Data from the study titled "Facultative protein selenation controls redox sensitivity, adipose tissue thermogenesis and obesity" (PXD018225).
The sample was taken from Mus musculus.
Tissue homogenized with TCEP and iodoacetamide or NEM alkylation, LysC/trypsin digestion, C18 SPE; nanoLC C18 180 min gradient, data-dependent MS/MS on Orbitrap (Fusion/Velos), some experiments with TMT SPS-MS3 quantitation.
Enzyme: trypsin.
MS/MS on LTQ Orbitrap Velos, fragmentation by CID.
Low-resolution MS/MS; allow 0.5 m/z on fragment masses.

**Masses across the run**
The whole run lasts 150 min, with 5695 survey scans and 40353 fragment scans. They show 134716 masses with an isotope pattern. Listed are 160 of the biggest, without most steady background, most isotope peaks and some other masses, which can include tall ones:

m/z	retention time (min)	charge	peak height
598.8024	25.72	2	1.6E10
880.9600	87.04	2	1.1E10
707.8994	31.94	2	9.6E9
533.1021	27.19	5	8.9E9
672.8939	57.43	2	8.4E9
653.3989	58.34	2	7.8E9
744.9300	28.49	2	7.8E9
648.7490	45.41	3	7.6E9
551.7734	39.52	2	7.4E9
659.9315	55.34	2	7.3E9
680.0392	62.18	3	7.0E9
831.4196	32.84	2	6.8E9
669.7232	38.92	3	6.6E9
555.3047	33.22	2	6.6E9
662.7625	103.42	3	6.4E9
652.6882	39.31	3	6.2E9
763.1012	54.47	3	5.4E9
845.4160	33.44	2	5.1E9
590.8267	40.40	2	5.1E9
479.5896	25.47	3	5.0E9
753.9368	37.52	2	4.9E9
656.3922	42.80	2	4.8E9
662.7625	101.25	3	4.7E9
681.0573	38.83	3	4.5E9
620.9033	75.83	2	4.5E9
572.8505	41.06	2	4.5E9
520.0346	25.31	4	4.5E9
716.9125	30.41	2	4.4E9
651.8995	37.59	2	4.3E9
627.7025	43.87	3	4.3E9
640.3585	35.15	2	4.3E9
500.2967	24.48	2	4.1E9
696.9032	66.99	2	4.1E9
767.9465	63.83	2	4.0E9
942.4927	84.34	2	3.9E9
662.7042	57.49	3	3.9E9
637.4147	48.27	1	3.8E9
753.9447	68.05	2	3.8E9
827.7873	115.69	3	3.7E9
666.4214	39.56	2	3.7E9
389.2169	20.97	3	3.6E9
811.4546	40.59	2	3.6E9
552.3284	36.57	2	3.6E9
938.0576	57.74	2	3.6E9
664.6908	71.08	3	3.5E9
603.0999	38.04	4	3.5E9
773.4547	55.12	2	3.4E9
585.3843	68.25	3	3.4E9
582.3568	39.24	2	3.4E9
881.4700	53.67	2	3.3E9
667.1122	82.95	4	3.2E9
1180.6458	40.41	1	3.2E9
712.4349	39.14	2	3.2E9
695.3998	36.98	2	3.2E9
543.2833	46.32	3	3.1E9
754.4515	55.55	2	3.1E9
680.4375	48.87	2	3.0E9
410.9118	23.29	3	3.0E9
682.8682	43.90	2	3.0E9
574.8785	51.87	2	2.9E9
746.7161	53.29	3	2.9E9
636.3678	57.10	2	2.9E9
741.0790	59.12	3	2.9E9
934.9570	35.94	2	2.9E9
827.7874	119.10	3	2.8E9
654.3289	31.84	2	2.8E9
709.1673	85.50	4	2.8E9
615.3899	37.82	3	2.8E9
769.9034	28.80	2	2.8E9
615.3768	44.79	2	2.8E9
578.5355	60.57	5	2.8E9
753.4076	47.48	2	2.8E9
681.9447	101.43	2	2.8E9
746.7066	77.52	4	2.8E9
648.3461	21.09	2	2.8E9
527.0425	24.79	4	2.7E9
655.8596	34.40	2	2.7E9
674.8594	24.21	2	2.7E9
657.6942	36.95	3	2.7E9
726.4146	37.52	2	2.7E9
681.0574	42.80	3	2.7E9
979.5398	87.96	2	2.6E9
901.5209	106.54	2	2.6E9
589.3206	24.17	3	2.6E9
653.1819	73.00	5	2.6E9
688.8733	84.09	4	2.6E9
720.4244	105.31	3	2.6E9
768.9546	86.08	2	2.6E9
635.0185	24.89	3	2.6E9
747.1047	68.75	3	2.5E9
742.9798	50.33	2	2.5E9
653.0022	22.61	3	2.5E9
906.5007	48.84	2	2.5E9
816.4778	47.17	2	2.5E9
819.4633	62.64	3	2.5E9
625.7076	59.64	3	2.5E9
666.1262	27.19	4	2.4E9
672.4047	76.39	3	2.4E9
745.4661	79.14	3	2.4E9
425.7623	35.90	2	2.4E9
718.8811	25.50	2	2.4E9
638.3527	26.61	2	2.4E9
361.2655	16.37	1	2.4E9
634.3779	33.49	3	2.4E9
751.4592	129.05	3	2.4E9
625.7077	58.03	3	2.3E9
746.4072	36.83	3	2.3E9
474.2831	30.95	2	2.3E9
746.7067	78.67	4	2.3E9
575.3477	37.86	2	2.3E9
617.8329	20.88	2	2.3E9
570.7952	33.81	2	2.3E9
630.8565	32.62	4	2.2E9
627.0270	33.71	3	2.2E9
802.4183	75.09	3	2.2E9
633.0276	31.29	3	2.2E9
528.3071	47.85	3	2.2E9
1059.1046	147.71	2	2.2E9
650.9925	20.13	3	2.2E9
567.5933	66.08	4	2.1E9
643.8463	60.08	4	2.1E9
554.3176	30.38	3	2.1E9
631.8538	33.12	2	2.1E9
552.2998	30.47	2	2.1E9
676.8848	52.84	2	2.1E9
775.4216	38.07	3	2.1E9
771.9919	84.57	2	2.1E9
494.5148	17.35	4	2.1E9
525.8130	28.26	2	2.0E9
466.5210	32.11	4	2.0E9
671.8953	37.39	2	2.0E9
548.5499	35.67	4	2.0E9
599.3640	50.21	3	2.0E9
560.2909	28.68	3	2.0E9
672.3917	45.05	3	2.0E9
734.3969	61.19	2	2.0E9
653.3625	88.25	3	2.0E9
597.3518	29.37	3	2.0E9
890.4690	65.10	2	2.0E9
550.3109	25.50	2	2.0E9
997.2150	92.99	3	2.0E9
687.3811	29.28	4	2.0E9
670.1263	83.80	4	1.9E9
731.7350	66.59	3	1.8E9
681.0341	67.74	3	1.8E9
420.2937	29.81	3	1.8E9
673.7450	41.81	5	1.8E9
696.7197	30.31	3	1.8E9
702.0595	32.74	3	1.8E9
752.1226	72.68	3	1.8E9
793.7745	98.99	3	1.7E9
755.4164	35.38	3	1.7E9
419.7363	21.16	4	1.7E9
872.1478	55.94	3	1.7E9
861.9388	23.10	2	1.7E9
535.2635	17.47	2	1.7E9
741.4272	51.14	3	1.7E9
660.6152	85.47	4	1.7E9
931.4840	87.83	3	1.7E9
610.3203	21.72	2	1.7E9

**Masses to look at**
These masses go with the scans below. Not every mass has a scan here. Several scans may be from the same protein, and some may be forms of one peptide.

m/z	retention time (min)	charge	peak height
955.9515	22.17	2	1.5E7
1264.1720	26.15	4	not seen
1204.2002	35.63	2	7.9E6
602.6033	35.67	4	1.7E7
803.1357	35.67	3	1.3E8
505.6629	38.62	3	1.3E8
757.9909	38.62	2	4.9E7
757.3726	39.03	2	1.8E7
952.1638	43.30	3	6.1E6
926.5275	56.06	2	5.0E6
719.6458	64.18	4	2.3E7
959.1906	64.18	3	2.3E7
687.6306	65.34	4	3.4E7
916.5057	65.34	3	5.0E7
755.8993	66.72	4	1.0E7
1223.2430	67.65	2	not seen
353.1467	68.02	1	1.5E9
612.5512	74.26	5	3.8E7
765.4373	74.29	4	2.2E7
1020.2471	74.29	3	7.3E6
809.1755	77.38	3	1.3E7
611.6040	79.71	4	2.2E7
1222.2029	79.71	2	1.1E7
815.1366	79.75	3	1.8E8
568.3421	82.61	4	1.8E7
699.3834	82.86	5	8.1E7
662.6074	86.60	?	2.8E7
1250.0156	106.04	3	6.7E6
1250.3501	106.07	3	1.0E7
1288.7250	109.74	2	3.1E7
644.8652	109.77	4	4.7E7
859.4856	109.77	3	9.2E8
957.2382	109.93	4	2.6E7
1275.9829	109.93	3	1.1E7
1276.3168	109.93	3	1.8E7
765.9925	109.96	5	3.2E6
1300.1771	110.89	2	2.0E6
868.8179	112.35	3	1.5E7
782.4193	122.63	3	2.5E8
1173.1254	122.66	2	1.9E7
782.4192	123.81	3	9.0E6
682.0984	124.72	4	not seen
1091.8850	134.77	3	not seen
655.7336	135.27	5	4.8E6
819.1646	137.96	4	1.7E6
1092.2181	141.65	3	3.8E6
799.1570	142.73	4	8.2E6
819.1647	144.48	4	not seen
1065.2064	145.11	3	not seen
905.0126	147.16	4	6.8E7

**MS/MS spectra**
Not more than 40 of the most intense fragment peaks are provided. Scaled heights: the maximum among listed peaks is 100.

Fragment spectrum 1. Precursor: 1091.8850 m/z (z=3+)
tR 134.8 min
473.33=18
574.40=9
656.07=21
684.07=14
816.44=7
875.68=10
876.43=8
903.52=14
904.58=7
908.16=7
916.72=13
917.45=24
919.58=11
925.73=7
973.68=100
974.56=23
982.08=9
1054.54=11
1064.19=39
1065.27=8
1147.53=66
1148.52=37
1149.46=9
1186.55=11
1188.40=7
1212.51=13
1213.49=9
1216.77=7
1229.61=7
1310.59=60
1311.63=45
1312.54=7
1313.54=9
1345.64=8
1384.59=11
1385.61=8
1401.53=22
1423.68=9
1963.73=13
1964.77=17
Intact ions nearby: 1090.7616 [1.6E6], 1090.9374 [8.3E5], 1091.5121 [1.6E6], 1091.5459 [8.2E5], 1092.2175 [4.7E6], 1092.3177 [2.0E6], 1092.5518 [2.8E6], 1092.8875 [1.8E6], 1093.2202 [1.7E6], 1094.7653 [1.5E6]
Assigned peaks: 473.33 [y2 +PK[+229.1629]], 816.44 [y5 +TQN], 903.52 [y6 +S], 1147.53 [y8 +PF], 574.40 [y8++], 1310.59 [y9 +Y], 656.07 [y9++], 1423.68 [y10 +I], 1212.51 [b9], 1313.54 [b10 +T], 1384.59 [b11 +A], 875.68 [b14++ +SDY], 925.73 [b15++ +T], 1963.73 [b16 +I], 1064.19 [b17++ +Y], 1186.55 [b19++ +PF], 1229.61 [b20++ +S], 1401.53 [b23++ +TQN], 916.72 [b15-H2O++], 973.68 [b16-H2O++], 904.58 [y6 iso1], 1148.52 [y8 iso1], 1213.49 [b9 iso1], 1311.63 [y9 iso1], 1385.61 [b11 iso1], 1964.77 [b16 iso1]
Likeliest peptide: [+229.1629]-SLSTFMNAMTASDYTIYPFSTQNPK[+229.1629]
Match probability: 90%

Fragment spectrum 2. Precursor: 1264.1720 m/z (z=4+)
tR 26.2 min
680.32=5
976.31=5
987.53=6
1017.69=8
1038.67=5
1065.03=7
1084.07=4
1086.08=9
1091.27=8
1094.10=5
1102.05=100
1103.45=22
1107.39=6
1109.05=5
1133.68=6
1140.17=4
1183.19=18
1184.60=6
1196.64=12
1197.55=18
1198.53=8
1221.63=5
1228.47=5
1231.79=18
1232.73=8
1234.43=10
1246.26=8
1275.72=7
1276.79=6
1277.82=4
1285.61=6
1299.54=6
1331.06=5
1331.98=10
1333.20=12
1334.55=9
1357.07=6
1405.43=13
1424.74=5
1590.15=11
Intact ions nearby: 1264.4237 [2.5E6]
Assigned peaks: none made
Likeliest peptide: unassigned

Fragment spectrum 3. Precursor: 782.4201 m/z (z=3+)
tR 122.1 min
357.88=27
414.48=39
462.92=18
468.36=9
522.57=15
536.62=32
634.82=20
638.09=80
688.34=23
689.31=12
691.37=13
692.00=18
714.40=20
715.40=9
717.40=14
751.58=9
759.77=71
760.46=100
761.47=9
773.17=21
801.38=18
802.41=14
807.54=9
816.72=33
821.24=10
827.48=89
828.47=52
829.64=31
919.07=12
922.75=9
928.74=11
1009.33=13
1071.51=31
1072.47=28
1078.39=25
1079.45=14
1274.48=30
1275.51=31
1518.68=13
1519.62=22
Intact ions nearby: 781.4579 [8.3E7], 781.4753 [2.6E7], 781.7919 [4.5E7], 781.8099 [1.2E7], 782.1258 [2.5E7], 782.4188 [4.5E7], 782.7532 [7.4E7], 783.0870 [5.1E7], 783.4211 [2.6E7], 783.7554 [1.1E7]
Assigned peaks: 688.34 [y5], 801.38 [y6 +I], 1078.39 [y8 +NY], 1274.48 [y10 +PV], 638.09 [y10++], 1518.68 [y12 +PF], 759.77 [y12++], 816.72 [y13++ +L], 468.36 [b2 +[+229.1629]-TH], 714.40 [b4 +FV], 357.88 [b4++], 827.48 [b5 +L], 414.48 [b5++], 462.92 [b6++ +P], 1071.51 [b7 +F], 536.62 [b7++], 634.82 [b9++ +PV], 691.37 [b10++ +N], 773.17 [b11++ +Y], 922.75 [b14++ +IGE], 807.54 [y13-H2O++], 689.31 [y5 iso1], 715.40 [b4 iso1], 828.47 [b5 iso1], 1079.45 [y8 iso1]
Likeliest peptide: [+229.1629]-THFVLPFPVNYIGEC[+125.0477]VR
Match probability: 99%

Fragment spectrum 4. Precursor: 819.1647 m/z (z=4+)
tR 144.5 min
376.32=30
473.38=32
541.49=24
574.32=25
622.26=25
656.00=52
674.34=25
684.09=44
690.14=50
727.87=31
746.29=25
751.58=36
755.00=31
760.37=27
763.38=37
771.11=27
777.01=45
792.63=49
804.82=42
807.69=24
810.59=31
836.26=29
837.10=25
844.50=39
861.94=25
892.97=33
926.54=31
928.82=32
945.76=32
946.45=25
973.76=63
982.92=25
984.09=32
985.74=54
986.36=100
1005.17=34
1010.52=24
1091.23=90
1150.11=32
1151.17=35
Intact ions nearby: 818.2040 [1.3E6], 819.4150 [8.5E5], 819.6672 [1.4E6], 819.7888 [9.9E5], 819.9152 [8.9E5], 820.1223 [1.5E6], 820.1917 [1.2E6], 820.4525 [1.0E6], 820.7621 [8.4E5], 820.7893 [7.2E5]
The same neutral mass as scan 1, at another charge, but 10 min later. The peaks in common include scan 1's y2, y8++ and y9++.
Assigned peaks: 376.32 [y1 +K[+229.1629]], 473.38 [y2 +P], 574.32 [y8++], 656.00 [y9++ +Y], 844.50 [y12++ +YTI], 945.76 [y14++ +SD], 1010.52 [b7], 541.49 [b8++ +A], 982.92 [b16++]
Likeliest peptide: [+229.1629]-SLSTFMNAMTASDYTIYPFSTQNPK[+229.1629]
Match probability: 90%

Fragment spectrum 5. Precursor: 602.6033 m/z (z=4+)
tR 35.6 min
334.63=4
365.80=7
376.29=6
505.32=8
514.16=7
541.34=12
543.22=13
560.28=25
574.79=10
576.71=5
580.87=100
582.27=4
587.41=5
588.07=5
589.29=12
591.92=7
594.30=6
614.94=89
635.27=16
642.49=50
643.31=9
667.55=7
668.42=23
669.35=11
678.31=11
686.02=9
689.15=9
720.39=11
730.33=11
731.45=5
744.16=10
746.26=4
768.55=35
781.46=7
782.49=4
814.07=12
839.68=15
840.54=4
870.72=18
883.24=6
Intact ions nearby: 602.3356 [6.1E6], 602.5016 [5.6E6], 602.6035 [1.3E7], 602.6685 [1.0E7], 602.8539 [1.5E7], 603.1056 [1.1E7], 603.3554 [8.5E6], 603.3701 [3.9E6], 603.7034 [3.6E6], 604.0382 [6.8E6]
Assigned peaks: 376.29 [y1 +K[+229.1629]], 505.32 [y2 +E], 668.42 [y3 +Y], 334.63 [y3++], 781.46 [y4 +I], 839.68 [y10++], 560.28 [y10+++], 883.24 [y11++ +S], 589.29 [y11+++], 730.33 [b5], 686.02 [b9++], 814.07 [b11++ +QQ], 870.72 [b12++ +I], 669.35 [y3 iso1], 731.45 [b5 iso1]
Likeliest peptide: [+229.1629]-VNSLSPADK[+229.1629]QQIYEK[+229.1629]
Match probability: 99%

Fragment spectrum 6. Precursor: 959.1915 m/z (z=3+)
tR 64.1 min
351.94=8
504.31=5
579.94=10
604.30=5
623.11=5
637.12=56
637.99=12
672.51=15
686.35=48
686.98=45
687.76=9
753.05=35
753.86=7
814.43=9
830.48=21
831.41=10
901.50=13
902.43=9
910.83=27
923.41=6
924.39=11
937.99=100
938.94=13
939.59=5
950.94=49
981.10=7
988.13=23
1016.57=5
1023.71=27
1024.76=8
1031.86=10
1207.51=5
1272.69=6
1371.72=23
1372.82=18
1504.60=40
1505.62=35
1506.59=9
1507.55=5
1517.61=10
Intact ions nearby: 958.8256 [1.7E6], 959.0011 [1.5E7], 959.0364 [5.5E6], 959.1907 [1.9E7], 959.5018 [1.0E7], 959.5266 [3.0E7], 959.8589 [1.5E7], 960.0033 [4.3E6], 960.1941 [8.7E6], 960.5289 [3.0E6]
Assigned peaks: 504.31 [y2 +K[+229.1629]Q], 830.48 [y5 +PTQ], 901.50 [y6 +A], 1016.57 [y7 +D], 623.11 [y8++ +C[+125.0477]], 1504.60 [y10 +PY], 753.05 [y10++], 924.39 [y13++ +ENV], 351.94 [b2++ +[+229.1629]-K[+229.1629]D], 579.94 [b6++], 1272.69 [b7 +N], 637.12 [b7++], 1371.72 [b8 +V], 686.35 [b8++], 988.13 [b12++], 1023.71 [b13++ +A], 910.83 [b17+++], 831.41 [y5 iso1], 902.43 [y6 iso1], 1372.82 [b8 iso1], 1505.62 [y10 iso1]
Likeliest peptide: [+229.1629]-K[+229.1629]DLLTENVPYC[+125.0477]DAPTQK[+229.1629]Q
Match probability: 99%

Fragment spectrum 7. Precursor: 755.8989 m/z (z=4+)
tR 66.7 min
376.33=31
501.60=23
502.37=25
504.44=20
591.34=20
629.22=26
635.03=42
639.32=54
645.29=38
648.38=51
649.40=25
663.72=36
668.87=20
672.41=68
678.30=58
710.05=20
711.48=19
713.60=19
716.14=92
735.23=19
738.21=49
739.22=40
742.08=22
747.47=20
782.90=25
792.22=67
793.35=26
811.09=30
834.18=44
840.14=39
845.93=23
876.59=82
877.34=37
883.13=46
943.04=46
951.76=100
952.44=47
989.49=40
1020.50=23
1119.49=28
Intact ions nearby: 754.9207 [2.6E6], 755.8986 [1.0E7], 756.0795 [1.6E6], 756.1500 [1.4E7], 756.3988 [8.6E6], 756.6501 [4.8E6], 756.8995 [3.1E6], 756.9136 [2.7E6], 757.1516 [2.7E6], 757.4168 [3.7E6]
Assigned peaks: 376.33 [y1 +K[+229.1629]], 504.44 [y2 +Q], 591.34 [y3 +S], 648.38 [y4 +G], 876.59 [y5 +C[+125.0477]], 989.49 [y6 +L], 951.76 [y14++], 635.03 [y14+++], 1020.50 [b8], 1119.49 [b9 +V], 645.29 [b16+++], 678.30 [b17+++ +V], 811.09 [b20+++ +LC[+125.0477]G], 747.47 [a5], 649.40 [y4 iso1]
Likeliest peptide: [+229.1629]-TTPMDSTGVPHVLEHTVLC[+125.0477]GSQK[+229.1629]
Match probability: 99%

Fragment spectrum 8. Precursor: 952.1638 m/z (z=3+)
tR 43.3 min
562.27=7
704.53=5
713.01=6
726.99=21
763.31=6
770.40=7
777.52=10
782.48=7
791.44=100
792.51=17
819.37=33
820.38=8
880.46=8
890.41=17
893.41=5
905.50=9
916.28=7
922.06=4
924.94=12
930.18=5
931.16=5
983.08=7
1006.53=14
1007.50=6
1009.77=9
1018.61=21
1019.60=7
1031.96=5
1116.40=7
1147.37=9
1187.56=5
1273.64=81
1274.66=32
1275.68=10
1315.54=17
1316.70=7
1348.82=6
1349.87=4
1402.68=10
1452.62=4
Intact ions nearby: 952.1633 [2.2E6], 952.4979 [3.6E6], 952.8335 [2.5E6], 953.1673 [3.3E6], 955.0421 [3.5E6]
Assigned peaks: 562.27 [y2 +WK[+229.1629]], 905.50 [y5 +ITE], 1006.53 [y6 +T], 1273.64 [y9 +PGI], 1402.68 [y10 +E], 770.40 [y11++ +H], 983.08 [y15++], 1018.61 [y16++ +A], 819.37 [b6], 890.41 [b7 +A], 1116.40 [b9 +PE], 1187.56 [b10 +A], 1315.54 [b11 +Q], 1452.62 [b12 +H], 726.99 [b12++], 791.44 [b13++ +E], 924.94 [b16++ +PGI], 1031.96 [b18++ +TI], 1147.37 [b20++ +TE], 782.48 [b13-H2O++], 820.38 [b6 iso1], 1007.50 [y6 iso1], 1274.66 [y9 iso1], 1316.70 [b11 iso1]
Likeliest peptide: [+229.1629]-QSSTADAPEAQHEPGITITEWK[+229.1629]
Match probability: 99%

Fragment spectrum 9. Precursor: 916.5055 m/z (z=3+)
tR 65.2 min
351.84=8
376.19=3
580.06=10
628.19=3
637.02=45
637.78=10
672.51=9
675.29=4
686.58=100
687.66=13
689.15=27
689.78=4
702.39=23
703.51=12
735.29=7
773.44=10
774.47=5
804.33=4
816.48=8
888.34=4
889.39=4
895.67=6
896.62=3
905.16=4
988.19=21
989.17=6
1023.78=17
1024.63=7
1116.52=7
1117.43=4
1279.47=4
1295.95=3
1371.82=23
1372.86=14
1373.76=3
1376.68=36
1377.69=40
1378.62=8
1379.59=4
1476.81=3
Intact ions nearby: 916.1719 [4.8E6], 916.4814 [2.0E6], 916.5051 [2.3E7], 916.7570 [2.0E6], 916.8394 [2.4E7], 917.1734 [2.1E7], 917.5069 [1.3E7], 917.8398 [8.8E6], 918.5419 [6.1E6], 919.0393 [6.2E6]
Compared with scan 6, this peptide measures about 128.06 Da lighter. Recurring here: scan 6's b6++, b7++, b8, b8++ and b12++. Moved by the same mass, divided by the ion's charge: that scan's y2 to 376.19 (y1 here), y6 to 773.44 (y5 here), y7 to 888.34 (y6 here), y10 to 1376.68 (y9 here), y10++ to 689.15 (y9++ here).
Assigned peaks: 376.19 [y1 +K[+229.1629]], 773.44 [y5], 888.34 [y6 +D], 1116.52 [y7 +C[+125.0477]], 1279.47 [y8 +Y], 1376.68 [y9 +P], 689.15 [y9++], 580.06 [b6++], 637.02 [b7++ +N], 1371.82 [b8 +V], 686.58 [b8++], 816.48 [b10++ +PY], 988.19 [b12++ +C[+125.0477]D], 702.39 [y4 or b2], 1023.78 [y15++ or b13++], 774.47 [y5 iso1], 1117.43 [y7 iso1], 1372.86 [b8 iso1]
Likeliest peptide: [+229.1629]-K[+229.1629]DLLTENVPYC[+125.0477]DAPTQK[+229.1629]
Match probability: 99%

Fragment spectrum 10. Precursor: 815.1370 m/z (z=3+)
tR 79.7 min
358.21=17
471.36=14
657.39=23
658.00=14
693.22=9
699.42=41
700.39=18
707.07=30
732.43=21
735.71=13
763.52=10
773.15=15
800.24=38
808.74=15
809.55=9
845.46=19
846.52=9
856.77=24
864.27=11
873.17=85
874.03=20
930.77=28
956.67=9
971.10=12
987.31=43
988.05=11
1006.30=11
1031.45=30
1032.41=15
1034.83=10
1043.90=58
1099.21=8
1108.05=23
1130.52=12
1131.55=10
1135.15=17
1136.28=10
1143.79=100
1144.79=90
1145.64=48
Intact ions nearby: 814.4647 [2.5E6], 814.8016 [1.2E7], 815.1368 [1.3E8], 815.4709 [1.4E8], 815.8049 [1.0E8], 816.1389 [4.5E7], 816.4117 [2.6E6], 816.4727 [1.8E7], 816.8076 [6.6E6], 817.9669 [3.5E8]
Assigned peaks: 732.43 [y4], 845.46 [y5 +L], 1031.45 [y7 +GE], 1130.52 [y8 +V], 773.15 [y10++ +GK[+229.1629]], 808.74 [y11++ +A], 873.17 [y12++ +E], 930.77 [y13++ +D], 987.31 [y14++ +L], 1043.90 [y15++ +I], 358.21 [b1 +[+229.1629]-Q], 471.36 [b2 +I], 699.42 [b4 +LD], 657.39 [b8++], 707.07 [b9++ +V], 800.24 [b11++ +GE], 856.77 [b12++ +L], 1006.30 [b14++ +C[+125.0477]A], 735.71 [b10++ or y9-H2O++], 1034.83 [b15++ or y15-H2O++], 700.39 [b4 iso1], 846.52 [y5 iso1], 1032.41 [y7 iso1], 1131.55 [y8 iso1]
Likeliest peptide: [+229.1629]-QILDEAGK[+229.1629]VGELC[+125.0477]AGK[+229.1629]
Match probability: 99%

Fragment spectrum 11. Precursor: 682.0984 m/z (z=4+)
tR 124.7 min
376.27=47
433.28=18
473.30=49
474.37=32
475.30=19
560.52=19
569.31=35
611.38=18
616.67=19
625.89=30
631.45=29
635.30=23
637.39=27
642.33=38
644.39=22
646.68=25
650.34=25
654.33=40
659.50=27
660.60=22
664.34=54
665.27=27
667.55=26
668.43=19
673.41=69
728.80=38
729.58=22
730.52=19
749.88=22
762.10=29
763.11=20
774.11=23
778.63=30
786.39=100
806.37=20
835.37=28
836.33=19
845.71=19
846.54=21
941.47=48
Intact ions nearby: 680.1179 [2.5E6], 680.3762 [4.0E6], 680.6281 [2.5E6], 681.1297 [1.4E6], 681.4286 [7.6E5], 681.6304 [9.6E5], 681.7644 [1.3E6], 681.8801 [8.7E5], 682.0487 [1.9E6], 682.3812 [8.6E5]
Assigned peaks: none made
Likeliest peptide: not identified

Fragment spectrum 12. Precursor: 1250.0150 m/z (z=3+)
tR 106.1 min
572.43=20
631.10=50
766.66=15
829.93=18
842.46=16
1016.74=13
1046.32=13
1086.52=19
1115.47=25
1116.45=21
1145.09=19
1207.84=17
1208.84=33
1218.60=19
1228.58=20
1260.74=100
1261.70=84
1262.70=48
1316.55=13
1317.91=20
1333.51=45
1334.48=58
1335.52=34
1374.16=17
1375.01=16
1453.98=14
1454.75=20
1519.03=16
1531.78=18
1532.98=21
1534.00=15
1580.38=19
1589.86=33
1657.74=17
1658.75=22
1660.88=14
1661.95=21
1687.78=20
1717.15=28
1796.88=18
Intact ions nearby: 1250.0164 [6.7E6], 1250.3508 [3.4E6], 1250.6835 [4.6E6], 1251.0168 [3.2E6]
Assigned peaks: 572.43 [y3 +PVK[+229.1629]], 1016.74 [y5 +SK[+229.1629]], 1260.74 [y7 +PF], 631.10 [y7++], 1531.78 [y10 +GTI], 766.66 [y10++], 1660.88 [y11 +E], 1046.32 [y15++], 1453.98 [y23++], 842.46 [b5], 1115.47 [b8 +GSE], 1333.51 [b10 +MS], 1657.74 [b13 +PQV], 1228.58 [b9-H2O], 1218.60 [a9], 1116.45 [b8 iso1], 1261.70 [y7 iso1]
Likeliest peptide: [+229.1629]-SPWLEGSEMSPQVETSIEGTIPFSK[+229.1629]PVK[+229.1629]
Match probability: 90%

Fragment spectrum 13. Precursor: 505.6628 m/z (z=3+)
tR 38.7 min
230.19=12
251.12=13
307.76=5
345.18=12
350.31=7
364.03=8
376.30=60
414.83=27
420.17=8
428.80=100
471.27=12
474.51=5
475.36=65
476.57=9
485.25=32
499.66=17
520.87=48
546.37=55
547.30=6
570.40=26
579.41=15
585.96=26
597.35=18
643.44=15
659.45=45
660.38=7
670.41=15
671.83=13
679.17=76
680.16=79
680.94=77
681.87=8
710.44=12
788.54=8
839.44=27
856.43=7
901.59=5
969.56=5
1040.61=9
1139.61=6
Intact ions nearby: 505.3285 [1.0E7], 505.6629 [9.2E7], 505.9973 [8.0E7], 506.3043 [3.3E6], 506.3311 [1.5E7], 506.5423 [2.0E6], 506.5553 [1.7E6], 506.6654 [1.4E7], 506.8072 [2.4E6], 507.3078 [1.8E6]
Assigned peaks: 376.30 [y1 +K[+229.1629]], 475.36 [y2 +V], 546.37 [y3 +A], 659.45 [y4 +L], 788.54 [y5 +E], 901.59 [y6 +I], 585.96 [y8++ +RI], 345.18 [b1 +[+229.1629]-D], 251.12 [b2++ +R], 307.76 [b3++ +I], 364.03 [b4++ +I], 856.43 [b5 +E], 428.80 [b5++], 969.56 [b6 +L], 485.25 [b6++], 1040.61 [b7 +A], 520.87 [b7++], 1139.61 [b8 +V], 570.40 [b8++], 597.35 [b3-NH3], 710.44 [b4-NH3], 839.44 [b5-NH3], 499.66 [parent-H2O+++], 547.30 [y3 iso1], 660.38 [y4 iso1]
Likeliest peptide: [+229.1629]-DRIIELAVK[+229.1629]
Match probability: 99%

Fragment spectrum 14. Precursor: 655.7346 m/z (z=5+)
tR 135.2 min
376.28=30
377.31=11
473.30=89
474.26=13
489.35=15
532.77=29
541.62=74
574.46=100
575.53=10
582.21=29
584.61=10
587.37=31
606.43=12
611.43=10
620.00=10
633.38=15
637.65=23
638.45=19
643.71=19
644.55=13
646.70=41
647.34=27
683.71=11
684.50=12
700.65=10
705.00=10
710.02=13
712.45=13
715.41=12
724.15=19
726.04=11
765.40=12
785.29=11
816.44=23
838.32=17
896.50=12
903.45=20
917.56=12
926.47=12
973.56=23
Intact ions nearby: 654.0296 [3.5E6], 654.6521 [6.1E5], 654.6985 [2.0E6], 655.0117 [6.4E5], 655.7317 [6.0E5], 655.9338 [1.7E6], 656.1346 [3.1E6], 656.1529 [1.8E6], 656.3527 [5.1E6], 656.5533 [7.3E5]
Assigned peaks: 376.28 [y1 +K[+229.1629]], 473.30 [y2 +P], 587.37 [y3 +N], 715.41 [y4 +Q], 816.44 [y5 +T], 903.45 [y6 +S], 574.46 [y8++ +PF], 712.45 [y10++ +IY], 765.40 [b5], 896.50 [b6 +M], 973.56 [b16-H2O++], 489.35 [a3], 377.31 [y1 iso1], 474.26 [y2 iso1]
Likeliest peptide: [+229.1629]-SLSTFMNAMTASDYTIYPFSTQNPK[+229.1629] as its M+1 isotope
Match probability: 85%

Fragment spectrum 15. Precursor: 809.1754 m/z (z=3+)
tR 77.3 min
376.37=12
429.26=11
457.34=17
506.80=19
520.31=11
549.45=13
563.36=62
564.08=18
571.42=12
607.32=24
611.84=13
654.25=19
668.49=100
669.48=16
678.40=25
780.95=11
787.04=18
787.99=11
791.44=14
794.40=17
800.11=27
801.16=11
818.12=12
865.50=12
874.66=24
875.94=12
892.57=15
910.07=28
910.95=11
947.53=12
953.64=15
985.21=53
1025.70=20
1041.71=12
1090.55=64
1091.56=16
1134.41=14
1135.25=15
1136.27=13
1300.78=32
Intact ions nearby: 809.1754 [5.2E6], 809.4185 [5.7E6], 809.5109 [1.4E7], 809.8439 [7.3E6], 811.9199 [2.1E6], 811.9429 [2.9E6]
Assigned peaks: 376.37 [y1 +K[+229.1629]], 520.31 [y3 +GS], 607.32 [y4 +S], 678.40 [y5 +A], 791.44 [y6 +L], 892.57 [y7 +T], 1090.55 [y9 +PT], 1300.78 [y11 +PL], 985.21 [y15++], 1041.71 [y16++ +L], 457.34 [b2 +[+229.1629]-NL], 506.80 [b5++ +PTK[+229.1629]], 563.36 [b6++ +I], 611.84 [b7++ +P], 668.49 [b8++ +L], 818.12 [b11++ +PTT], 874.66 [b12++ +L], 910.07 [b13++ +A], 953.64 [b14++ +S], 1025.70 [b16++ +GS], 429.26 [a2], 1091.56 [y9 iso1]
Likeliest peptide: [+229.1629]-NLPTK[+229.1629]IPLPTTLASGSK[+229.1629]
Match probability: 99%

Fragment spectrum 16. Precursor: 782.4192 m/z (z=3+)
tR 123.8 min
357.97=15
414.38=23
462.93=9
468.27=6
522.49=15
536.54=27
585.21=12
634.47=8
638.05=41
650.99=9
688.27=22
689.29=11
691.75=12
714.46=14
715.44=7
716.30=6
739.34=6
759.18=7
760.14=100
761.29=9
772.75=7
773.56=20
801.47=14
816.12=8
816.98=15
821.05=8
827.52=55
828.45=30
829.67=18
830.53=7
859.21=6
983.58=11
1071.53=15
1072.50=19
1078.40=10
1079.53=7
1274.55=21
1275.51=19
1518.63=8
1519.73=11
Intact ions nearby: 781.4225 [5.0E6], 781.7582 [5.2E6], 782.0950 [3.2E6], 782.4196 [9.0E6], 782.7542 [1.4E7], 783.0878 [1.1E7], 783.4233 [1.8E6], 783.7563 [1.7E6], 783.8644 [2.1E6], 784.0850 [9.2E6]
The same precursor as scan 3, but 2 min later. The peaks in common include scan 3's b11++, y5, y6, y8, y10, y10++, y12 and y12++.
Assigned peaks: 688.27 [y5], 801.47 [y6 +I], 1078.40 [y8 +NY], 1274.55 [y10 +PV], 638.05 [y10++], 1518.63 [y12 +PF], 760.14 [y12++], 468.27 [b2 +[+229.1629]-TH], 714.46 [b4 +FV], 357.97 [b4++], 827.52 [b5 +L], 414.38 [b5++], 462.93 [b6++ +P], 1071.53 [b7 +F], 536.54 [b7++], 585.21 [b8++ +P], 634.47 [b9++ +V], 691.75 [b10++ +N], 772.75 [b11++ +Y], 689.29 [y5 iso1], 715.44 [b4 iso1], 828.45 [b5 iso1], 1079.53 [y8 iso1], 1275.51 [y10 iso1]
Likeliest peptide: [+229.1629]-THFVLPFPVNYIGEC[+125.0477]VR
Match probability: 99%

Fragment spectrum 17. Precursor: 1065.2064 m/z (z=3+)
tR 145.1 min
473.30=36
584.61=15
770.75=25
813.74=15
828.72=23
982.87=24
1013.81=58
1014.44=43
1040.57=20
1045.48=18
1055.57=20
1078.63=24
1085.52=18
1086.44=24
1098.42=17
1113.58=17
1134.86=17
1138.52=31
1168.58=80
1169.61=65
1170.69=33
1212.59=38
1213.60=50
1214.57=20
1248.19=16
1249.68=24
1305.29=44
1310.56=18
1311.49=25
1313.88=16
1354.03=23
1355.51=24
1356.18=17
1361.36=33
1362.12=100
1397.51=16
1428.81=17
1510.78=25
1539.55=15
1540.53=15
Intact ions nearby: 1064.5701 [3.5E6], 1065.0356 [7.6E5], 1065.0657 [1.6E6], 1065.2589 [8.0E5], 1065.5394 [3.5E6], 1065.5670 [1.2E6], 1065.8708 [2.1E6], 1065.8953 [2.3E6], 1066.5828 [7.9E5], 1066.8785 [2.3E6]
Assigned peaks: 1085.52 [y9], 1213.60 [y10 +Q], 1310.56 [y11 +P], 1013.81 [y16++], 1055.57 [b9], 1168.58 [b10 +I], 828.72 [b14++], 1305.29 [b22++], 1355.51 [b23++ +V], 1169.61 [b10 iso1], 1214.57 [y10 iso1]
Likeliest peptide: [+229.1629]-LDIGLAAGDIPVQYC[+125.0477]PQPTN[+0.9840]GMVYFR
Match probability: 55%

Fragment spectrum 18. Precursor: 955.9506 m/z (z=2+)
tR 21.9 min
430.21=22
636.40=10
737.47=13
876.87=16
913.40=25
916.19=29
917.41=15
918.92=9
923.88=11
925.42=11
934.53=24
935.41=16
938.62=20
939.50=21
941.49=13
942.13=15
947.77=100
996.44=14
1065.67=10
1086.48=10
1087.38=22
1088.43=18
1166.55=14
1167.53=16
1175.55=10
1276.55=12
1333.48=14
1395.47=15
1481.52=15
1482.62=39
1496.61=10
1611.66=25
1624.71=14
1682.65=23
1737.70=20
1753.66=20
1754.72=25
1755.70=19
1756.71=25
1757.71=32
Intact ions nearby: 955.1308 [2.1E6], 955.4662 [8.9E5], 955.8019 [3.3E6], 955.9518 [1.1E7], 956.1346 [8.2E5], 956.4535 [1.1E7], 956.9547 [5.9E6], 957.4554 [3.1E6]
Assigned peaks: 636.40 [y5], 737.47 [y6 +T], 1166.55 [y11], 1481.52 [y13 +SC[+125.0477]], 430.21 [b2 +[+229.1629]-AE], 916.19 [b6], 1087.38 [b8 +GN], 947.77 [parent-NH3++], 1088.43 [b8 iso1]
Likeliest peptide: [+229.1629]-AESC[+125.0477]GNGNSTGYQIR
Match probability: 99%

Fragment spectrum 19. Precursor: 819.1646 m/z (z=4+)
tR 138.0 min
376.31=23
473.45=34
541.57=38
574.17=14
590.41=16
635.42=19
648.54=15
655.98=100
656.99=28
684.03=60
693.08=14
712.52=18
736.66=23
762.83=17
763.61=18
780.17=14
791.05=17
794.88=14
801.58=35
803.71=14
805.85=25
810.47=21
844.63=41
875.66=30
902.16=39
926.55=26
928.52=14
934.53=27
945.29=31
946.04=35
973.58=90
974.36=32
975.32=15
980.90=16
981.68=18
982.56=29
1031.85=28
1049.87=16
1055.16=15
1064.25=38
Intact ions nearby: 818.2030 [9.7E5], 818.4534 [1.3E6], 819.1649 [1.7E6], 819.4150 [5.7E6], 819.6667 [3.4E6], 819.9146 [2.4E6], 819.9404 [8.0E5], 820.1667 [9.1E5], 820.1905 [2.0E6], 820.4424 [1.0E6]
The same precursor as scan 4, but 7 min earlier. Recurring here: that scan's y1, y2, y9++, y12++ and y14++.
Assigned peaks: 376.31 [y1 +K[+229.1629]], 473.45 [y2 +P], 655.98 [y9++], 712.52 [y10++ +I], 844.63 [y12++ +YT], 902.16 [y13++ +D], 945.29 [y14++ +S], 980.90 [y15++ +A], 1031.85 [y16++ +T], 736.66 [b12++], 875.66 [b14++ +DY], 1064.25 [b17++ +TIY], 973.58 [b16-H2O++], 1055.16 [b17-H2O++], 590.41 [a4], 982.56 [b16++ or a7]
Likeliest peptide: [+229.1629]-SLSTFMNAMTASDYTIYPFSTQNPK[+229.1629]
Match probability: 90%

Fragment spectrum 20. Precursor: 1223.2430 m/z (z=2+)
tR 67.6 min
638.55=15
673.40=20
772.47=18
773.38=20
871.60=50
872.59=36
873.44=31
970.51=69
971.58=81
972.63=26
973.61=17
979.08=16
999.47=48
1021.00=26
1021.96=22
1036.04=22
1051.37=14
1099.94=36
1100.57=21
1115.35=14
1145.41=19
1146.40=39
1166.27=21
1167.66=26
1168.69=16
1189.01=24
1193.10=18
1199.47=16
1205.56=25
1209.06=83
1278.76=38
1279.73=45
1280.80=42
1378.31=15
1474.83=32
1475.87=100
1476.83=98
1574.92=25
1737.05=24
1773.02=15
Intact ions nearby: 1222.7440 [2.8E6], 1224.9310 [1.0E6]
Assigned peaks: 1278.76 [y9], 1474.83 [y11 +PV], 673.40 [b4], 772.47 [b5 +V], 871.60 [b6 +V], 970.51 [b7 +V], 872.59 [b6 iso1]
Likeliest peptide: [+229.1629]-LQSDVVVPVPQSHQVLIK[+229.1629] as its M+1 isotope
Match probability: 85%

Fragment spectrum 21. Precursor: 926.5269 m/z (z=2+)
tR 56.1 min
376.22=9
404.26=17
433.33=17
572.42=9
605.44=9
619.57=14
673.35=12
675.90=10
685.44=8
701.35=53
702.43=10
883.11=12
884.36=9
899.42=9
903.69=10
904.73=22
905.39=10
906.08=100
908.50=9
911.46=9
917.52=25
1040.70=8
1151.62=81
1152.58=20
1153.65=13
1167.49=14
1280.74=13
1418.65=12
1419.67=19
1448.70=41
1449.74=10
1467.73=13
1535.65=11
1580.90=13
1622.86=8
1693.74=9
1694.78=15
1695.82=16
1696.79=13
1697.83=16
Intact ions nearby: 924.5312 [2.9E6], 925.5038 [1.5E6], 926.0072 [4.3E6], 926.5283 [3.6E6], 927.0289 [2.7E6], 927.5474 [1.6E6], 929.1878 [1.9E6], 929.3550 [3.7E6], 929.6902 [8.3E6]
Assigned peaks: 1151.62 [y10], 1280.74 [y11 +E], 1448.70 [y13 +PA], 1535.65 [y14 +S], 404.26 [b2 +[+229.1629]-SS], 572.42 [b4 +PA], 701.35 [b5 +E], 1040.70 [b8 +PEL], 1467.73 [b12], 1580.90 [b13 +I], 908.50 [y8-NH3], 376.22 [a2], 673.35 [a5], 899.42 [a7], 917.52 [parent-H2O++], 702.43 [b5 iso1], 1152.58 [y10 iso1]
Likeliest peptide: [+229.1629]-SSPAEPELNTIVIPR
Match probability: 99%

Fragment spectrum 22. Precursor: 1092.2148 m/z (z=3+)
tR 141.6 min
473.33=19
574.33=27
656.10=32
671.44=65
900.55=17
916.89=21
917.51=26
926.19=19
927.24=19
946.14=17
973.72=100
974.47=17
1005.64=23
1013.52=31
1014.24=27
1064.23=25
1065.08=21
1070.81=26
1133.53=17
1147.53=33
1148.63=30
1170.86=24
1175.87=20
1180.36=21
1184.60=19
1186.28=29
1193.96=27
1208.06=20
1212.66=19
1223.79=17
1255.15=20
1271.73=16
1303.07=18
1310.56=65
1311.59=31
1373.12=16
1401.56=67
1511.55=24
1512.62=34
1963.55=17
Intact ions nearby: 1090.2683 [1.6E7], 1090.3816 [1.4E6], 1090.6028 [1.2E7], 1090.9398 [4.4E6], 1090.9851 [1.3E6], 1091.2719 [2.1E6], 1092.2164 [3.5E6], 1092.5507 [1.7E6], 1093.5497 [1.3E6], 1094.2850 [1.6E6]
Assigned peaks: 473.33 [y2 +PK[+229.1629]], 1147.53 [y8], 574.33 [y8++], 1310.56 [y9 +Y], 656.10 [y9++], 1255.15 [y20++], 1212.66 [b9], 926.19 [b15++], 1064.23 [b17++ +IY], 1186.28 [b19++ +PF], 1401.56 [b23++], 916.89 [b15-H2O++], 973.72 [b16-H2O++], 1184.60 [a9], 1148.63 [y8 iso1], 1311.59 [y9 iso1]
Likeliest peptide: [+229.1629]-SLSTFMNAMTASDYTIYPFSTQNPK[+229.1629] as its M+1 isotope
Match probability: 35%
Alternative assignments: [+229.1629]-SLSTFMNAMTASDYTIYPFSTQN[+0.9840]PK[+229.1629] (prob. 10%)

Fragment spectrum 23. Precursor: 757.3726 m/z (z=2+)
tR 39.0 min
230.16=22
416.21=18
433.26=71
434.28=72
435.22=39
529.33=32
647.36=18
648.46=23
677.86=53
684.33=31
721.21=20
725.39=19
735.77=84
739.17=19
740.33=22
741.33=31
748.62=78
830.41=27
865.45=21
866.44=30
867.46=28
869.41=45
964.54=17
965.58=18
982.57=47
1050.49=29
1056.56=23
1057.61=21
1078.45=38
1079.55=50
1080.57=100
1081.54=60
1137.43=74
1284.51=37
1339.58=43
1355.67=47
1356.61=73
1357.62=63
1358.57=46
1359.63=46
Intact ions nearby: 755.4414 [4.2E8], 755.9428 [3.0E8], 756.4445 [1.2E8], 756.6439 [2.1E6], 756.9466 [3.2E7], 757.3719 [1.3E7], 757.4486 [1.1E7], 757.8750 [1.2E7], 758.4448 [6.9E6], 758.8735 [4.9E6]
Assigned peaks: 830.41 [y6], 1050.49 [y8 +GY], 1137.43 [y9 +S], 684.33 [b4], 741.33 [b5 +G], 869.41 [b6 +Q], 982.57 [b7 +L], 1339.58 [b9 +C[+125.0477]E], 964.54 [b7-H2O], 965.58 [b7-NH3], 748.62 [parent-H2O++]
Likeliest peptide: [+229.1629]-FSGYGQLC[+125.0477]ER
Match probability: 99%

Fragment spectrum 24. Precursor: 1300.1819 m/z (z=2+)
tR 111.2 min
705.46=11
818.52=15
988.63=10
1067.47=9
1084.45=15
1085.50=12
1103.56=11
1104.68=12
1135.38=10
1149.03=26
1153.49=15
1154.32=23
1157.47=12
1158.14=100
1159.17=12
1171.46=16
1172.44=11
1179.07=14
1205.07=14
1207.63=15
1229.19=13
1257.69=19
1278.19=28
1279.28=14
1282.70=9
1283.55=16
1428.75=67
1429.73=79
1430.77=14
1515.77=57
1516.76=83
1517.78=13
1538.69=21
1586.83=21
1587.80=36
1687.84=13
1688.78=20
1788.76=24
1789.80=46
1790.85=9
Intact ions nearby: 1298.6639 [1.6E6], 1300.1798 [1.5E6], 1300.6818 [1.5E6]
Assigned peaks: 705.46 [y4], 818.52 [y5 +L], 988.63 [y7 +AV], 1103.56 [y8 +D], 1428.75 [y11 +PLD], 1515.77 [y12 +S], 1586.83 [y13 +A], 1687.84 [y14 +T], 1157.47 [y19++], 1084.45 [b10], 1171.46 [b11 +S], 1153.49 [b11-H2O], 1085.50 [b10 iso1], 1172.44 [b11 iso1]
Likeliest peptide: GEVPC[+125.0477]TVTTASPLDDAVLSELK[+229.1629]
Match probability: 99%

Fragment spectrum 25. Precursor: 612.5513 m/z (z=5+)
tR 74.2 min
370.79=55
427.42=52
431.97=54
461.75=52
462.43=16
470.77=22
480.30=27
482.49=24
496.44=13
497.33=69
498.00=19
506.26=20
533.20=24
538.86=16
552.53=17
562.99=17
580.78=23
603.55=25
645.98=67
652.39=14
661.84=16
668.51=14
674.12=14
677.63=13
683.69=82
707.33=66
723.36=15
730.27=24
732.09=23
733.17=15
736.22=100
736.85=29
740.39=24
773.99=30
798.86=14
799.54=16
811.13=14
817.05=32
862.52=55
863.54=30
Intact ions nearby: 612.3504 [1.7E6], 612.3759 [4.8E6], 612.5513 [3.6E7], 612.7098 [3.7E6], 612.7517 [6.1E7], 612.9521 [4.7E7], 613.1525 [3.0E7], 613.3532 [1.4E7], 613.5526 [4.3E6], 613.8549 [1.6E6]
Assigned peaks: 496.44 [y4], 652.39 [y6 +GV], 862.52 [y8 +PL], 431.97 [y8++], 538.86 [y10++ +LT], 603.55 [y11++ +E], 732.09 [y13++ +QE], 645.98 [y15+++ +DK[+229.1629]], 683.69 [y16+++ +L], 707.33 [y17+++ +A], 736.22 [y18+++ +S], 773.99 [y19+++ +L], 817.05 [y20+++ +E], 480.30 [b2 +[+229.1629]-HL], 740.39 [b4 +ME], 370.79 [b4++], 427.42 [b5++ +L], 470.77 [b6++ +S], 506.26 [b7++ +A], 562.99 [b8++ +L], 482.49 [y9++ or y13-H2O+++], 863.54 [y8 iso1]
Likeliest peptide: [+229.1629]-HLMELSALDK[+229.1629]QEELTPLGVHLAR
Match probability: 99%

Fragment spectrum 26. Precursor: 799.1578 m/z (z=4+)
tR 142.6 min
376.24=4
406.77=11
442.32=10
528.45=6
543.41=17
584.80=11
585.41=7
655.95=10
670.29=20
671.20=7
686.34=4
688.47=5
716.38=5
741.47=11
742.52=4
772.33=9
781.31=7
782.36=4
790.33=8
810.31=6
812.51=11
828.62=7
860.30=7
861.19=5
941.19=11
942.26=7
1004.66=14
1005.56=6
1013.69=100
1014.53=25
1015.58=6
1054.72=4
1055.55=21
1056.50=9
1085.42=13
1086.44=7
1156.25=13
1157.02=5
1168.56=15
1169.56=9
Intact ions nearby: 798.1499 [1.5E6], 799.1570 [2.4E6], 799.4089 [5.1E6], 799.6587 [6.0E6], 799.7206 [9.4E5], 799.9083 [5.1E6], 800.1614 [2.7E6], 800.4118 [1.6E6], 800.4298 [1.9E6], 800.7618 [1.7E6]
Assigned peaks: 772.33 [y6], 1085.42 [y9 +PTN[+0.9840]], 655.95 [y11++ +PQ], 1013.69 [y16++], 1156.25 [y19++ +GDI], 741.47 [b5], 812.51 [b6 +A], 406.77 [b6++], 442.32 [b7++ +A], 1055.55 [b9 +GD], 1168.56 [b10 +I], 584.80 [b10++], 828.62 [b14++], 1004.66 [y16-H2O++], 543.41 [y9++ or a3], 742.52 [b5 iso1], 1056.50 [b9 iso1], 1086.44 [y9 iso1], 1169.56 [b10 iso1]
Likeliest peptide: [+229.1629]-LDIGLAAGDIPVQYC[+125.0477]PQPTN[+0.9840]GMVYFR
Match probability: 60%

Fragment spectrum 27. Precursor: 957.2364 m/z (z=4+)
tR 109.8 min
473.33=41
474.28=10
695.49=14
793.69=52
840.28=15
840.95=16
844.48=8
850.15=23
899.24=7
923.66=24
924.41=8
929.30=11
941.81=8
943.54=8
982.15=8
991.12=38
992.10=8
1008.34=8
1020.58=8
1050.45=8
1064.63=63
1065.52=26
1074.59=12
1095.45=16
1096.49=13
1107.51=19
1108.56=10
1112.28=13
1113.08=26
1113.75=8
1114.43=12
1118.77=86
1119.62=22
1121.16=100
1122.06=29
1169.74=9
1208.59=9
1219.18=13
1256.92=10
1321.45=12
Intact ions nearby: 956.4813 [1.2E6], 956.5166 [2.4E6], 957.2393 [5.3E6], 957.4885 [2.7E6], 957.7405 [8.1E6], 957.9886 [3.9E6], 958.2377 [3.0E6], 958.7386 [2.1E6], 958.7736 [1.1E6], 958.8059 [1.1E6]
Assigned peaks: 473.33 [y2 +PK[+229.1629]], 695.49 [y10++], 793.69 [y12++ +PV], 850.15 [y13++ +L], 923.66 [y14++ +F], 1008.34 [b8], 1107.51 [b9 +V], 1208.59 [b10 +T], 991.12 [b17++], 1064.63 [b18++ +F], 1121.16 [b19++ +L], 1169.74 [b20++ +P], 1219.18 [b21++ +V], 982.15 [b17-H2O++], 1112.28 [b19-H2O++], 474.28 [y2 iso1], 1108.56 [b9 iso1]
Likeliest peptide: [+229.1629]-YSSDPTGAVTEDNIDDAFLPVPEYVNQSVPK[+229.1629]
Match probability: 90%

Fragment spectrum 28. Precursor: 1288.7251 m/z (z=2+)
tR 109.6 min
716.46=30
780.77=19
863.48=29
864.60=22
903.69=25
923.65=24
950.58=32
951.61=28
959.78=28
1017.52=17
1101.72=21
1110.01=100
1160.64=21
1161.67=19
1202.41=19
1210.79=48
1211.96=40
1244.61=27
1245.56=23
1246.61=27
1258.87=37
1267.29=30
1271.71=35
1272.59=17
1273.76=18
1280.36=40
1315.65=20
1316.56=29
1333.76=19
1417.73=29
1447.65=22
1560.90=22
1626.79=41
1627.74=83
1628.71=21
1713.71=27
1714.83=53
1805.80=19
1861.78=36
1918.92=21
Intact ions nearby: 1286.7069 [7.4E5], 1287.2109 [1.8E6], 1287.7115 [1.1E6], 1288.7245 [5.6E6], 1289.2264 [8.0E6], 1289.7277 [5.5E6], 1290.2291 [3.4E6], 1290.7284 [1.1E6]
Assigned peaks: 1017.52 [y9], 1244.61 [y11 +NL], 1315.65 [y12 +A], 1626.79 [y15 +PLT], 1713.71 [y16 +S], 1110.01 [y18++ +K[+229.1629]F], 716.46 [b2 +[+229.1629]-EK[+229.1629]], 863.48 [b3 +F], 950.58 [b4 +S], 1160.64 [b6 +PL], 959.78 [b13++], 1161.67 [b6 iso1], 1245.56 [y11 iso1]
Likeliest peptide: [+229.1629]-EK[+229.1629]FSPLTANLMNLLAENGR
Match probability: 99%

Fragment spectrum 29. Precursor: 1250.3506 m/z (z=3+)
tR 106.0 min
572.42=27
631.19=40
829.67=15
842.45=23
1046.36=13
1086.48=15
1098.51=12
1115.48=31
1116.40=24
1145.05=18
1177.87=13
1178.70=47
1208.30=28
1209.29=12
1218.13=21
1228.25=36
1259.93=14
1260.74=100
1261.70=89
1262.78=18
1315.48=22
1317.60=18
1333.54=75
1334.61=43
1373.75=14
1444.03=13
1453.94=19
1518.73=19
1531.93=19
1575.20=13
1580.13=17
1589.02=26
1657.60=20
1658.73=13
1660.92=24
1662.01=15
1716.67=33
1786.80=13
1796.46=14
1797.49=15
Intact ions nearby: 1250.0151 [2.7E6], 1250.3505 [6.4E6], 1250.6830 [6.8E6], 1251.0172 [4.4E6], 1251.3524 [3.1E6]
Assigned peaks: 572.42 [y3 +PVK[+229.1629]], 1260.74 [y7], 631.19 [y7++], 1373.75 [y8 +I], 1531.93 [y10 +GT], 1660.92 [y11 +E], 1046.36 [y15++], 1208.30 [y18++ +PQV], 1317.60 [y20++ +MS], 1453.94 [y23++ +GSE], 1518.73 [y24++ +E], 1575.20 [y25++ +L], 1716.67 [y27++ +PW], 842.45 [b5], 1115.48 [b8 +GSE], 1333.54 [b10 +MS], 1657.60 [b13 +PQV], 1786.80 [b14 +E], 1589.02 [b25++], 1098.51 [b8-NH3], 1315.48 [b10-H2O], 1116.40 [b8 iso1], 1261.70 [y7 iso1], 1334.61 [b10 iso1], 1658.73 [b13 iso1], 1662.01 [y11 iso1]
Likeliest peptide: [+229.1629]-SPWLEGSEMSPQVETSIEGTIPFSK[+229.1629]PVK[+229.1629] as its M+1 isotope
Match probability: 90%

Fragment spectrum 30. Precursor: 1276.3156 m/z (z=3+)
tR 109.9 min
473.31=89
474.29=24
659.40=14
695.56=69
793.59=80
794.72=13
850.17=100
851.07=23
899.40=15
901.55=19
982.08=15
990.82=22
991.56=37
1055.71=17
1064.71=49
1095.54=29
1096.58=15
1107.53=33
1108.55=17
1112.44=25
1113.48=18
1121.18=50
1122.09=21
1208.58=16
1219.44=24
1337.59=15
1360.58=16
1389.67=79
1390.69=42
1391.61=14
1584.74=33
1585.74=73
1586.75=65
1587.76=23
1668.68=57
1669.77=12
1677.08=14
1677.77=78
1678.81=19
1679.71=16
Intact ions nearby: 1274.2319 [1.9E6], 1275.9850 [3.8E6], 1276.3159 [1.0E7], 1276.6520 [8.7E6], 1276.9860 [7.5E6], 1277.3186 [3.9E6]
Assigned peaks: 473.31 [y2 +PK[+229.1629]], 659.40 [y4 +SV], 901.55 [y6 +NQ], 1389.67 [y10], 695.56 [y10++], 1585.74 [y12 +PV], 793.59 [y12++], 850.17 [y13++ +L], 1360.58 [y22++], 1107.53 [b9], 1208.58 [b10 +T], 1337.59 [b11 +E], 990.82 [b17++], 1064.71 [b18++ +F], 1121.18 [b19++ +L], 1219.44 [b21++ +PV], 1584.74 [b27++], 1677.77 [b29++ +SV], 982.08 [b17-H2O++], 1055.71 [b18-H2O++], 474.29 [y2 iso1], 1108.55 [b9 iso1], 1390.69 [y10 iso1], 1586.75 [y12 iso1]
Likeliest peptide: [+229.1629]-YSSDPTGAVTEDNIDDAFLPVPEYVNQSVPK[+229.1629] as its M+1 isotope
Match probability: 60%
Alternative assignments: [+229.1629]-YSSDPTGAVTEDN[+0.9840]IDDAFLPVPEYVNQSVPK[+229.1629] (prob. 25%)
The extra dalton could be deamidation or an isotope peak.

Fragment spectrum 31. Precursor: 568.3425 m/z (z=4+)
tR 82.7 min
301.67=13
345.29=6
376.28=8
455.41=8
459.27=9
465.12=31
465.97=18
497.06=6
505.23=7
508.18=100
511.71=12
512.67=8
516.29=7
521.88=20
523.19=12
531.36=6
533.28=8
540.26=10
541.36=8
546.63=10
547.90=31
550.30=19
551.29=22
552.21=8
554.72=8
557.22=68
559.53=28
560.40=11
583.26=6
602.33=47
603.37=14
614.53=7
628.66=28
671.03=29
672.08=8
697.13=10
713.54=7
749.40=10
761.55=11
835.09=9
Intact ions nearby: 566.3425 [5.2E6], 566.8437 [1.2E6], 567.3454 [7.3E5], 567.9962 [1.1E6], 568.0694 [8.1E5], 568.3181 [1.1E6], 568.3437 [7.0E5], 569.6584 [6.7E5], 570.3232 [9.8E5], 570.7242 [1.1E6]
Assigned peaks: 376.28 [y1 +K[+229.1629]], 505.23 [y2 +E], 602.33 [y3 +P], 301.67 [y3++], 749.40 [y4 +F], 614.53 [y8++], 628.66 [b7++], 697.13 [b8++ +H], 761.55 [b9++ +E], 835.09 [b10++ +F], 557.22 [b10+++], 559.53 [a1], 465.12 [b8+++ or b4++], 508.18 [y6++ or b9+++], 603.37 [y3 iso1]
Likeliest peptide: [+229.1629]-K[+229.1629]DILDLVHEFPEK[+229.1629]
Match probability: 99%

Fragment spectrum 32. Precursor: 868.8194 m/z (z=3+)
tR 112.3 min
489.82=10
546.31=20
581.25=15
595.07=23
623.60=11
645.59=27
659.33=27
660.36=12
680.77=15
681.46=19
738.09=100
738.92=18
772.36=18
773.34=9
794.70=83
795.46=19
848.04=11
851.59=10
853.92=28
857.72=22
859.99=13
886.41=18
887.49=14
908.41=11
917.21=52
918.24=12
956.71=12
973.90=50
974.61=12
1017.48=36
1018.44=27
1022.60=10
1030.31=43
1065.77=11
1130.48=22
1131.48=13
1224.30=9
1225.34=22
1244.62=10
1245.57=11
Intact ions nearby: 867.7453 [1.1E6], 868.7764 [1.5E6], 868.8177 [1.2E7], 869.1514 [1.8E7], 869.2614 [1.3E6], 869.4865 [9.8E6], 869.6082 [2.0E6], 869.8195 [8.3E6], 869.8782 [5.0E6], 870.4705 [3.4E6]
Against scan 28, this peptide measures about 28.00 Da heavier. Recurring here: that scan's y9 and y11. Moved by the same mass, divided by the ion's charge: that scan's b13++ to 973.90.
Assigned peaks: 546.31 [y5], 659.33 [y6 +L], 772.36 [y7 +L], 886.41 [y8 +N], 1017.48 [y9 +M], 1130.48 [y10 +L], 1244.62 [y11 +N], 489.82 [b4++], 595.07 [b6++ +PL], 645.59 [b7++ +T], 680.77 [b8++ +A], 738.09 [b9++ +N], 794.70 [b10++ +L], 859.99 [b11++ +M], 917.21 [b12++ +N], 973.90 [b13++ +L], 1030.31 [b14++ +L], 1065.77 [b15++ +A], 660.36 [y6 iso1], 773.34 [y7 iso1], 1018.44 [y9 iso1], 1131.48 [y10 iso1]
Likeliest peptide: [+229.1629]-EK[+229.1629]FS[+27.9949]PLTANLMNLLAENGR
Match probability: 80%
Alternative assignments: [+229.1629]-EK[+229.1629]FSPLT[+27.9949]ANLMNLLAENGR (prob. 5%)
The fragments leave the site open.

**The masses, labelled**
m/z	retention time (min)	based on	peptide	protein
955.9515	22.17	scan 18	[+229.1629]-AESC[+125.0477]GNGNSTGYQIR	Dhx36
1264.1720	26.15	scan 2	unassigned	-
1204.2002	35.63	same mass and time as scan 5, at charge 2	[+229.1629]-VNSLSPADK[+229.1629]QQIYEK[+229.1629]	Pitrm1
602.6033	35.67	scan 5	[+229.1629]-VNSLSPADK[+229.1629]QQIYEK[+229.1629]	Pitrm1
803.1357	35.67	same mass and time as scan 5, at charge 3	[+229.1629]-VNSLSPADK[+229.1629]QQIYEK[+229.1629]	Pitrm1
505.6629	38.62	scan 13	[+229.1629]-DRIIELAVK[+229.1629]	Oxnad1
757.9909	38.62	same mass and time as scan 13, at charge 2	[+229.1629]-DRIIELAVK[+229.1629]	Oxnad1
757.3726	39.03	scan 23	[+229.1629]-FSGYGQLC[+125.0477]ER	Rmnd5a
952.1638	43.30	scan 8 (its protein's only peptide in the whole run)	[+229.1629]-QSSTADAPEAQHEPGITITEWK[+229.1629]	Phkb (rests on one peptide)
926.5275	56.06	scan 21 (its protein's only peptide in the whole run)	[+229.1629]-SSPAEPELNTIVIPR	Senp6 (rests on one peptide)
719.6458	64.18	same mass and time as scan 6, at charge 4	[+229.1629]-K[+229.1629]DLLTENVPYC[+125.0477]DAPTQK[+229.1629]Q	Lyrm7
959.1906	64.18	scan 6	[+229.1629]-K[+229.1629]DLLTENVPYC[+125.0477]DAPTQK[+229.1629]Q	Lyrm7
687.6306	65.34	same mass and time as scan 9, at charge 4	[+229.1629]-K[+229.1629]DLLTENVPYC[+125.0477]DAPTQK[+229.1629]	Lyrm7
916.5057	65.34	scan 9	[+229.1629]-K[+229.1629]DLLTENVPYC[+125.0477]DAPTQK[+229.1629]	Lyrm7
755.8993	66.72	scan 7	[+229.1629]-TTPMDSTGVPHVLEHTVLC[+125.0477]GSQK[+229.1629]	Pitrm1
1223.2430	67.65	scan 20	[+229.1629]-LQSDVVVPVPQSHQVLIK[+229.1629] as its M+1 isotope	Cryz
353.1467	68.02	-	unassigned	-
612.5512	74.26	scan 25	[+229.1629]-HLMELSALDK[+229.1629]QEELTPLGVHLAR	Dhx36
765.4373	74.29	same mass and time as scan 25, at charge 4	[+229.1629]-HLMELSALDK[+229.1629]QEELTPLGVHLAR	Dhx36
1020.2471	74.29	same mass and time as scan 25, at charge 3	[+229.1629]-HLMELSALDK[+229.1629]QEELTPLGVHLAR	Dhx36
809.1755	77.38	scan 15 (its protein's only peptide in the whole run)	[+229.1629]-NLPTK[+229.1629]IPLPTTLASGSK[+229.1629]	Tmem131 (rests on one peptide)
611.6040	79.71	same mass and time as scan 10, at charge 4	[+229.1629]-QILDEAGK[+229.1629]VGELC[+125.0477]AGK[+229.1629]	Vcl
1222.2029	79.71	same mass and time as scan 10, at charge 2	[+229.1629]-QILDEAGK[+229.1629]VGELC[+125.0477]AGK[+229.1629]	Vcl
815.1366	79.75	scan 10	[+229.1629]-QILDEAGK[+229.1629]VGELC[+125.0477]AGK[+229.1629]	Vcl
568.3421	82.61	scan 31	[+229.1629]-K[+229.1629]DILDLVHEFPEK[+229.1629]	Oxnad1
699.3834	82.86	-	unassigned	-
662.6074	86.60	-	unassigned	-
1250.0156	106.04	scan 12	[+229.1629]-SPWLEGSEMSPQVETSIEGTIPFSK[+229.1629]PVK[+229.1629]	Ints4
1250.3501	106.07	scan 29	[+229.1629]-SPWLEGSEMSPQVETSIEGTIPFSK[+229.1629]PVK[+229.1629] as its M+1 isotope	Ints4
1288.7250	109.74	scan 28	[+229.1629]-EK[+229.1629]FSPLTANLMNLLAENGR	Atp5po
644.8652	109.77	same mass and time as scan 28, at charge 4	[+229.1629]-EK[+229.1629]FSPLTANLMNLLAENGR	Atp5po
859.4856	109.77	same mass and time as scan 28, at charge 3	[+229.1629]-EK[+229.1629]FSPLTANLMNLLAENGR	Atp5po
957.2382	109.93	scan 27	[+229.1629]-YSSDPTGAVTEDNIDDAFLPVPEYVNQSVPK[+229.1629]	Egfr
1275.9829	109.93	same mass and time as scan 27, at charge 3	[+229.1629]-YSSDPTGAVTEDNIDDAFLPVPEYVNQSVPK[+229.1629]	Egfr
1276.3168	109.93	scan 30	[+229.1629]-YSSDPTGAVTEDNIDDAFLPVPEYVNQSVPK[+229.1629] as its M+1 isotope (uncertain)	Egfr
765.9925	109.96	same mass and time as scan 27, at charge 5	[+229.1629]-YSSDPTGAVTEDNIDDAFLPVPEYVNQSVPK[+229.1629]	Egfr
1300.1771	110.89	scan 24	GEVPC[+125.0477]TVTTASPLDDAVLSELK[+229.1629]	Atp5po
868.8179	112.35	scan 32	[+229.1629]-EK[+229.1629]FS[+27.9949]PLTANLMNLLAENGR (site uncertain)	Atp5po
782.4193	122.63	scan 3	[+229.1629]-THFVLPFPVNYIGEC[+125.0477]VR	Pitrm1
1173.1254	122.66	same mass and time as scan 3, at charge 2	[+229.1629]-THFVLPFPVNYIGEC[+125.0477]VR	Pitrm1
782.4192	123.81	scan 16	[+229.1629]-THFVLPFPVNYIGEC[+125.0477]VR	Pitrm1
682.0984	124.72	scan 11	unassigned	-
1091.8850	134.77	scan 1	[+229.1629]-SLSTFMNAMTASDYTIYPFSTQNPK[+229.1629]	Pitrm1
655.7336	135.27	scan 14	[+229.1629]-SLSTFMNAMTASDYTIYPFSTQNPK[+229.1629] as its M+1 isotope	Pitrm1
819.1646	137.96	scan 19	[+229.1629]-SLSTFMNAMTASDYTIYPFSTQNPK[+229.1629]	Pitrm1
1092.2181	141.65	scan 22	[+229.1629]-SLSTFMNAMTASDYTIYPFSTQNPK[+229.1629] as its M+1 isotope (only a guess)	Pitrm1, if the peptide is right
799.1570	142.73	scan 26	[+229.1629]-LDIGLAAGDIPVQYC[+125.0477]PQPTN[+0.9840]GMVYFR (uncertain)	Pitrm1, if the peptide is right
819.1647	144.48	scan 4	[+229.1629]-SLSTFMNAMTASDYTIYPFSTQNPK[+229.1629]	Pitrm1
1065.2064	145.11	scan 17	[+229.1629]-LDIGLAAGDIPVQYC[+125.0477]PQPTN[+0.9840]GMVYFR (uncertain)	Pitrm1, if the peptide is right
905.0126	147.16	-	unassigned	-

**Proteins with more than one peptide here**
- Scans 1, 3, 4, 5, 7, 14, 16 and 19: 4 peptides of Presequence protease, mitochondrial (Pitrm1, Q8K411). These scans cover residues 94-116, 130-154, 526-540 and 854-870 of its 1036 residues. Scans 17, 22 and 26 may belong here too.
- Scans 6 and 9: 2 peptides of Complex III assembly factor LYRM7 (Lyrm7, Q9DA03). These scans cover residues 87-104 of its 104 residues.
- Scans 13 and 31: 2 peptides of Oxidoreductase NAD-binding domain-containing protein 1 (Oxnad1, Q8VE38). These scans cover residues 122-130 and 225-237 of its 311 residues.
- Scans 18 and 25: 2 peptides of ATP-dependent DNA/RNA helicase DHX36 (Dhx36, Q8VHK9). These scans cover residues 274-288 and 666-688 of its 1001 residues.
- Scans 24, 28 and 32: 2 peptides of ATP synthase peripheral stalk subunit OSCP, mitochondrial (Atp5po, Q9DB20). These scans cover residues 99-117 and 137-158 of its 213 residues.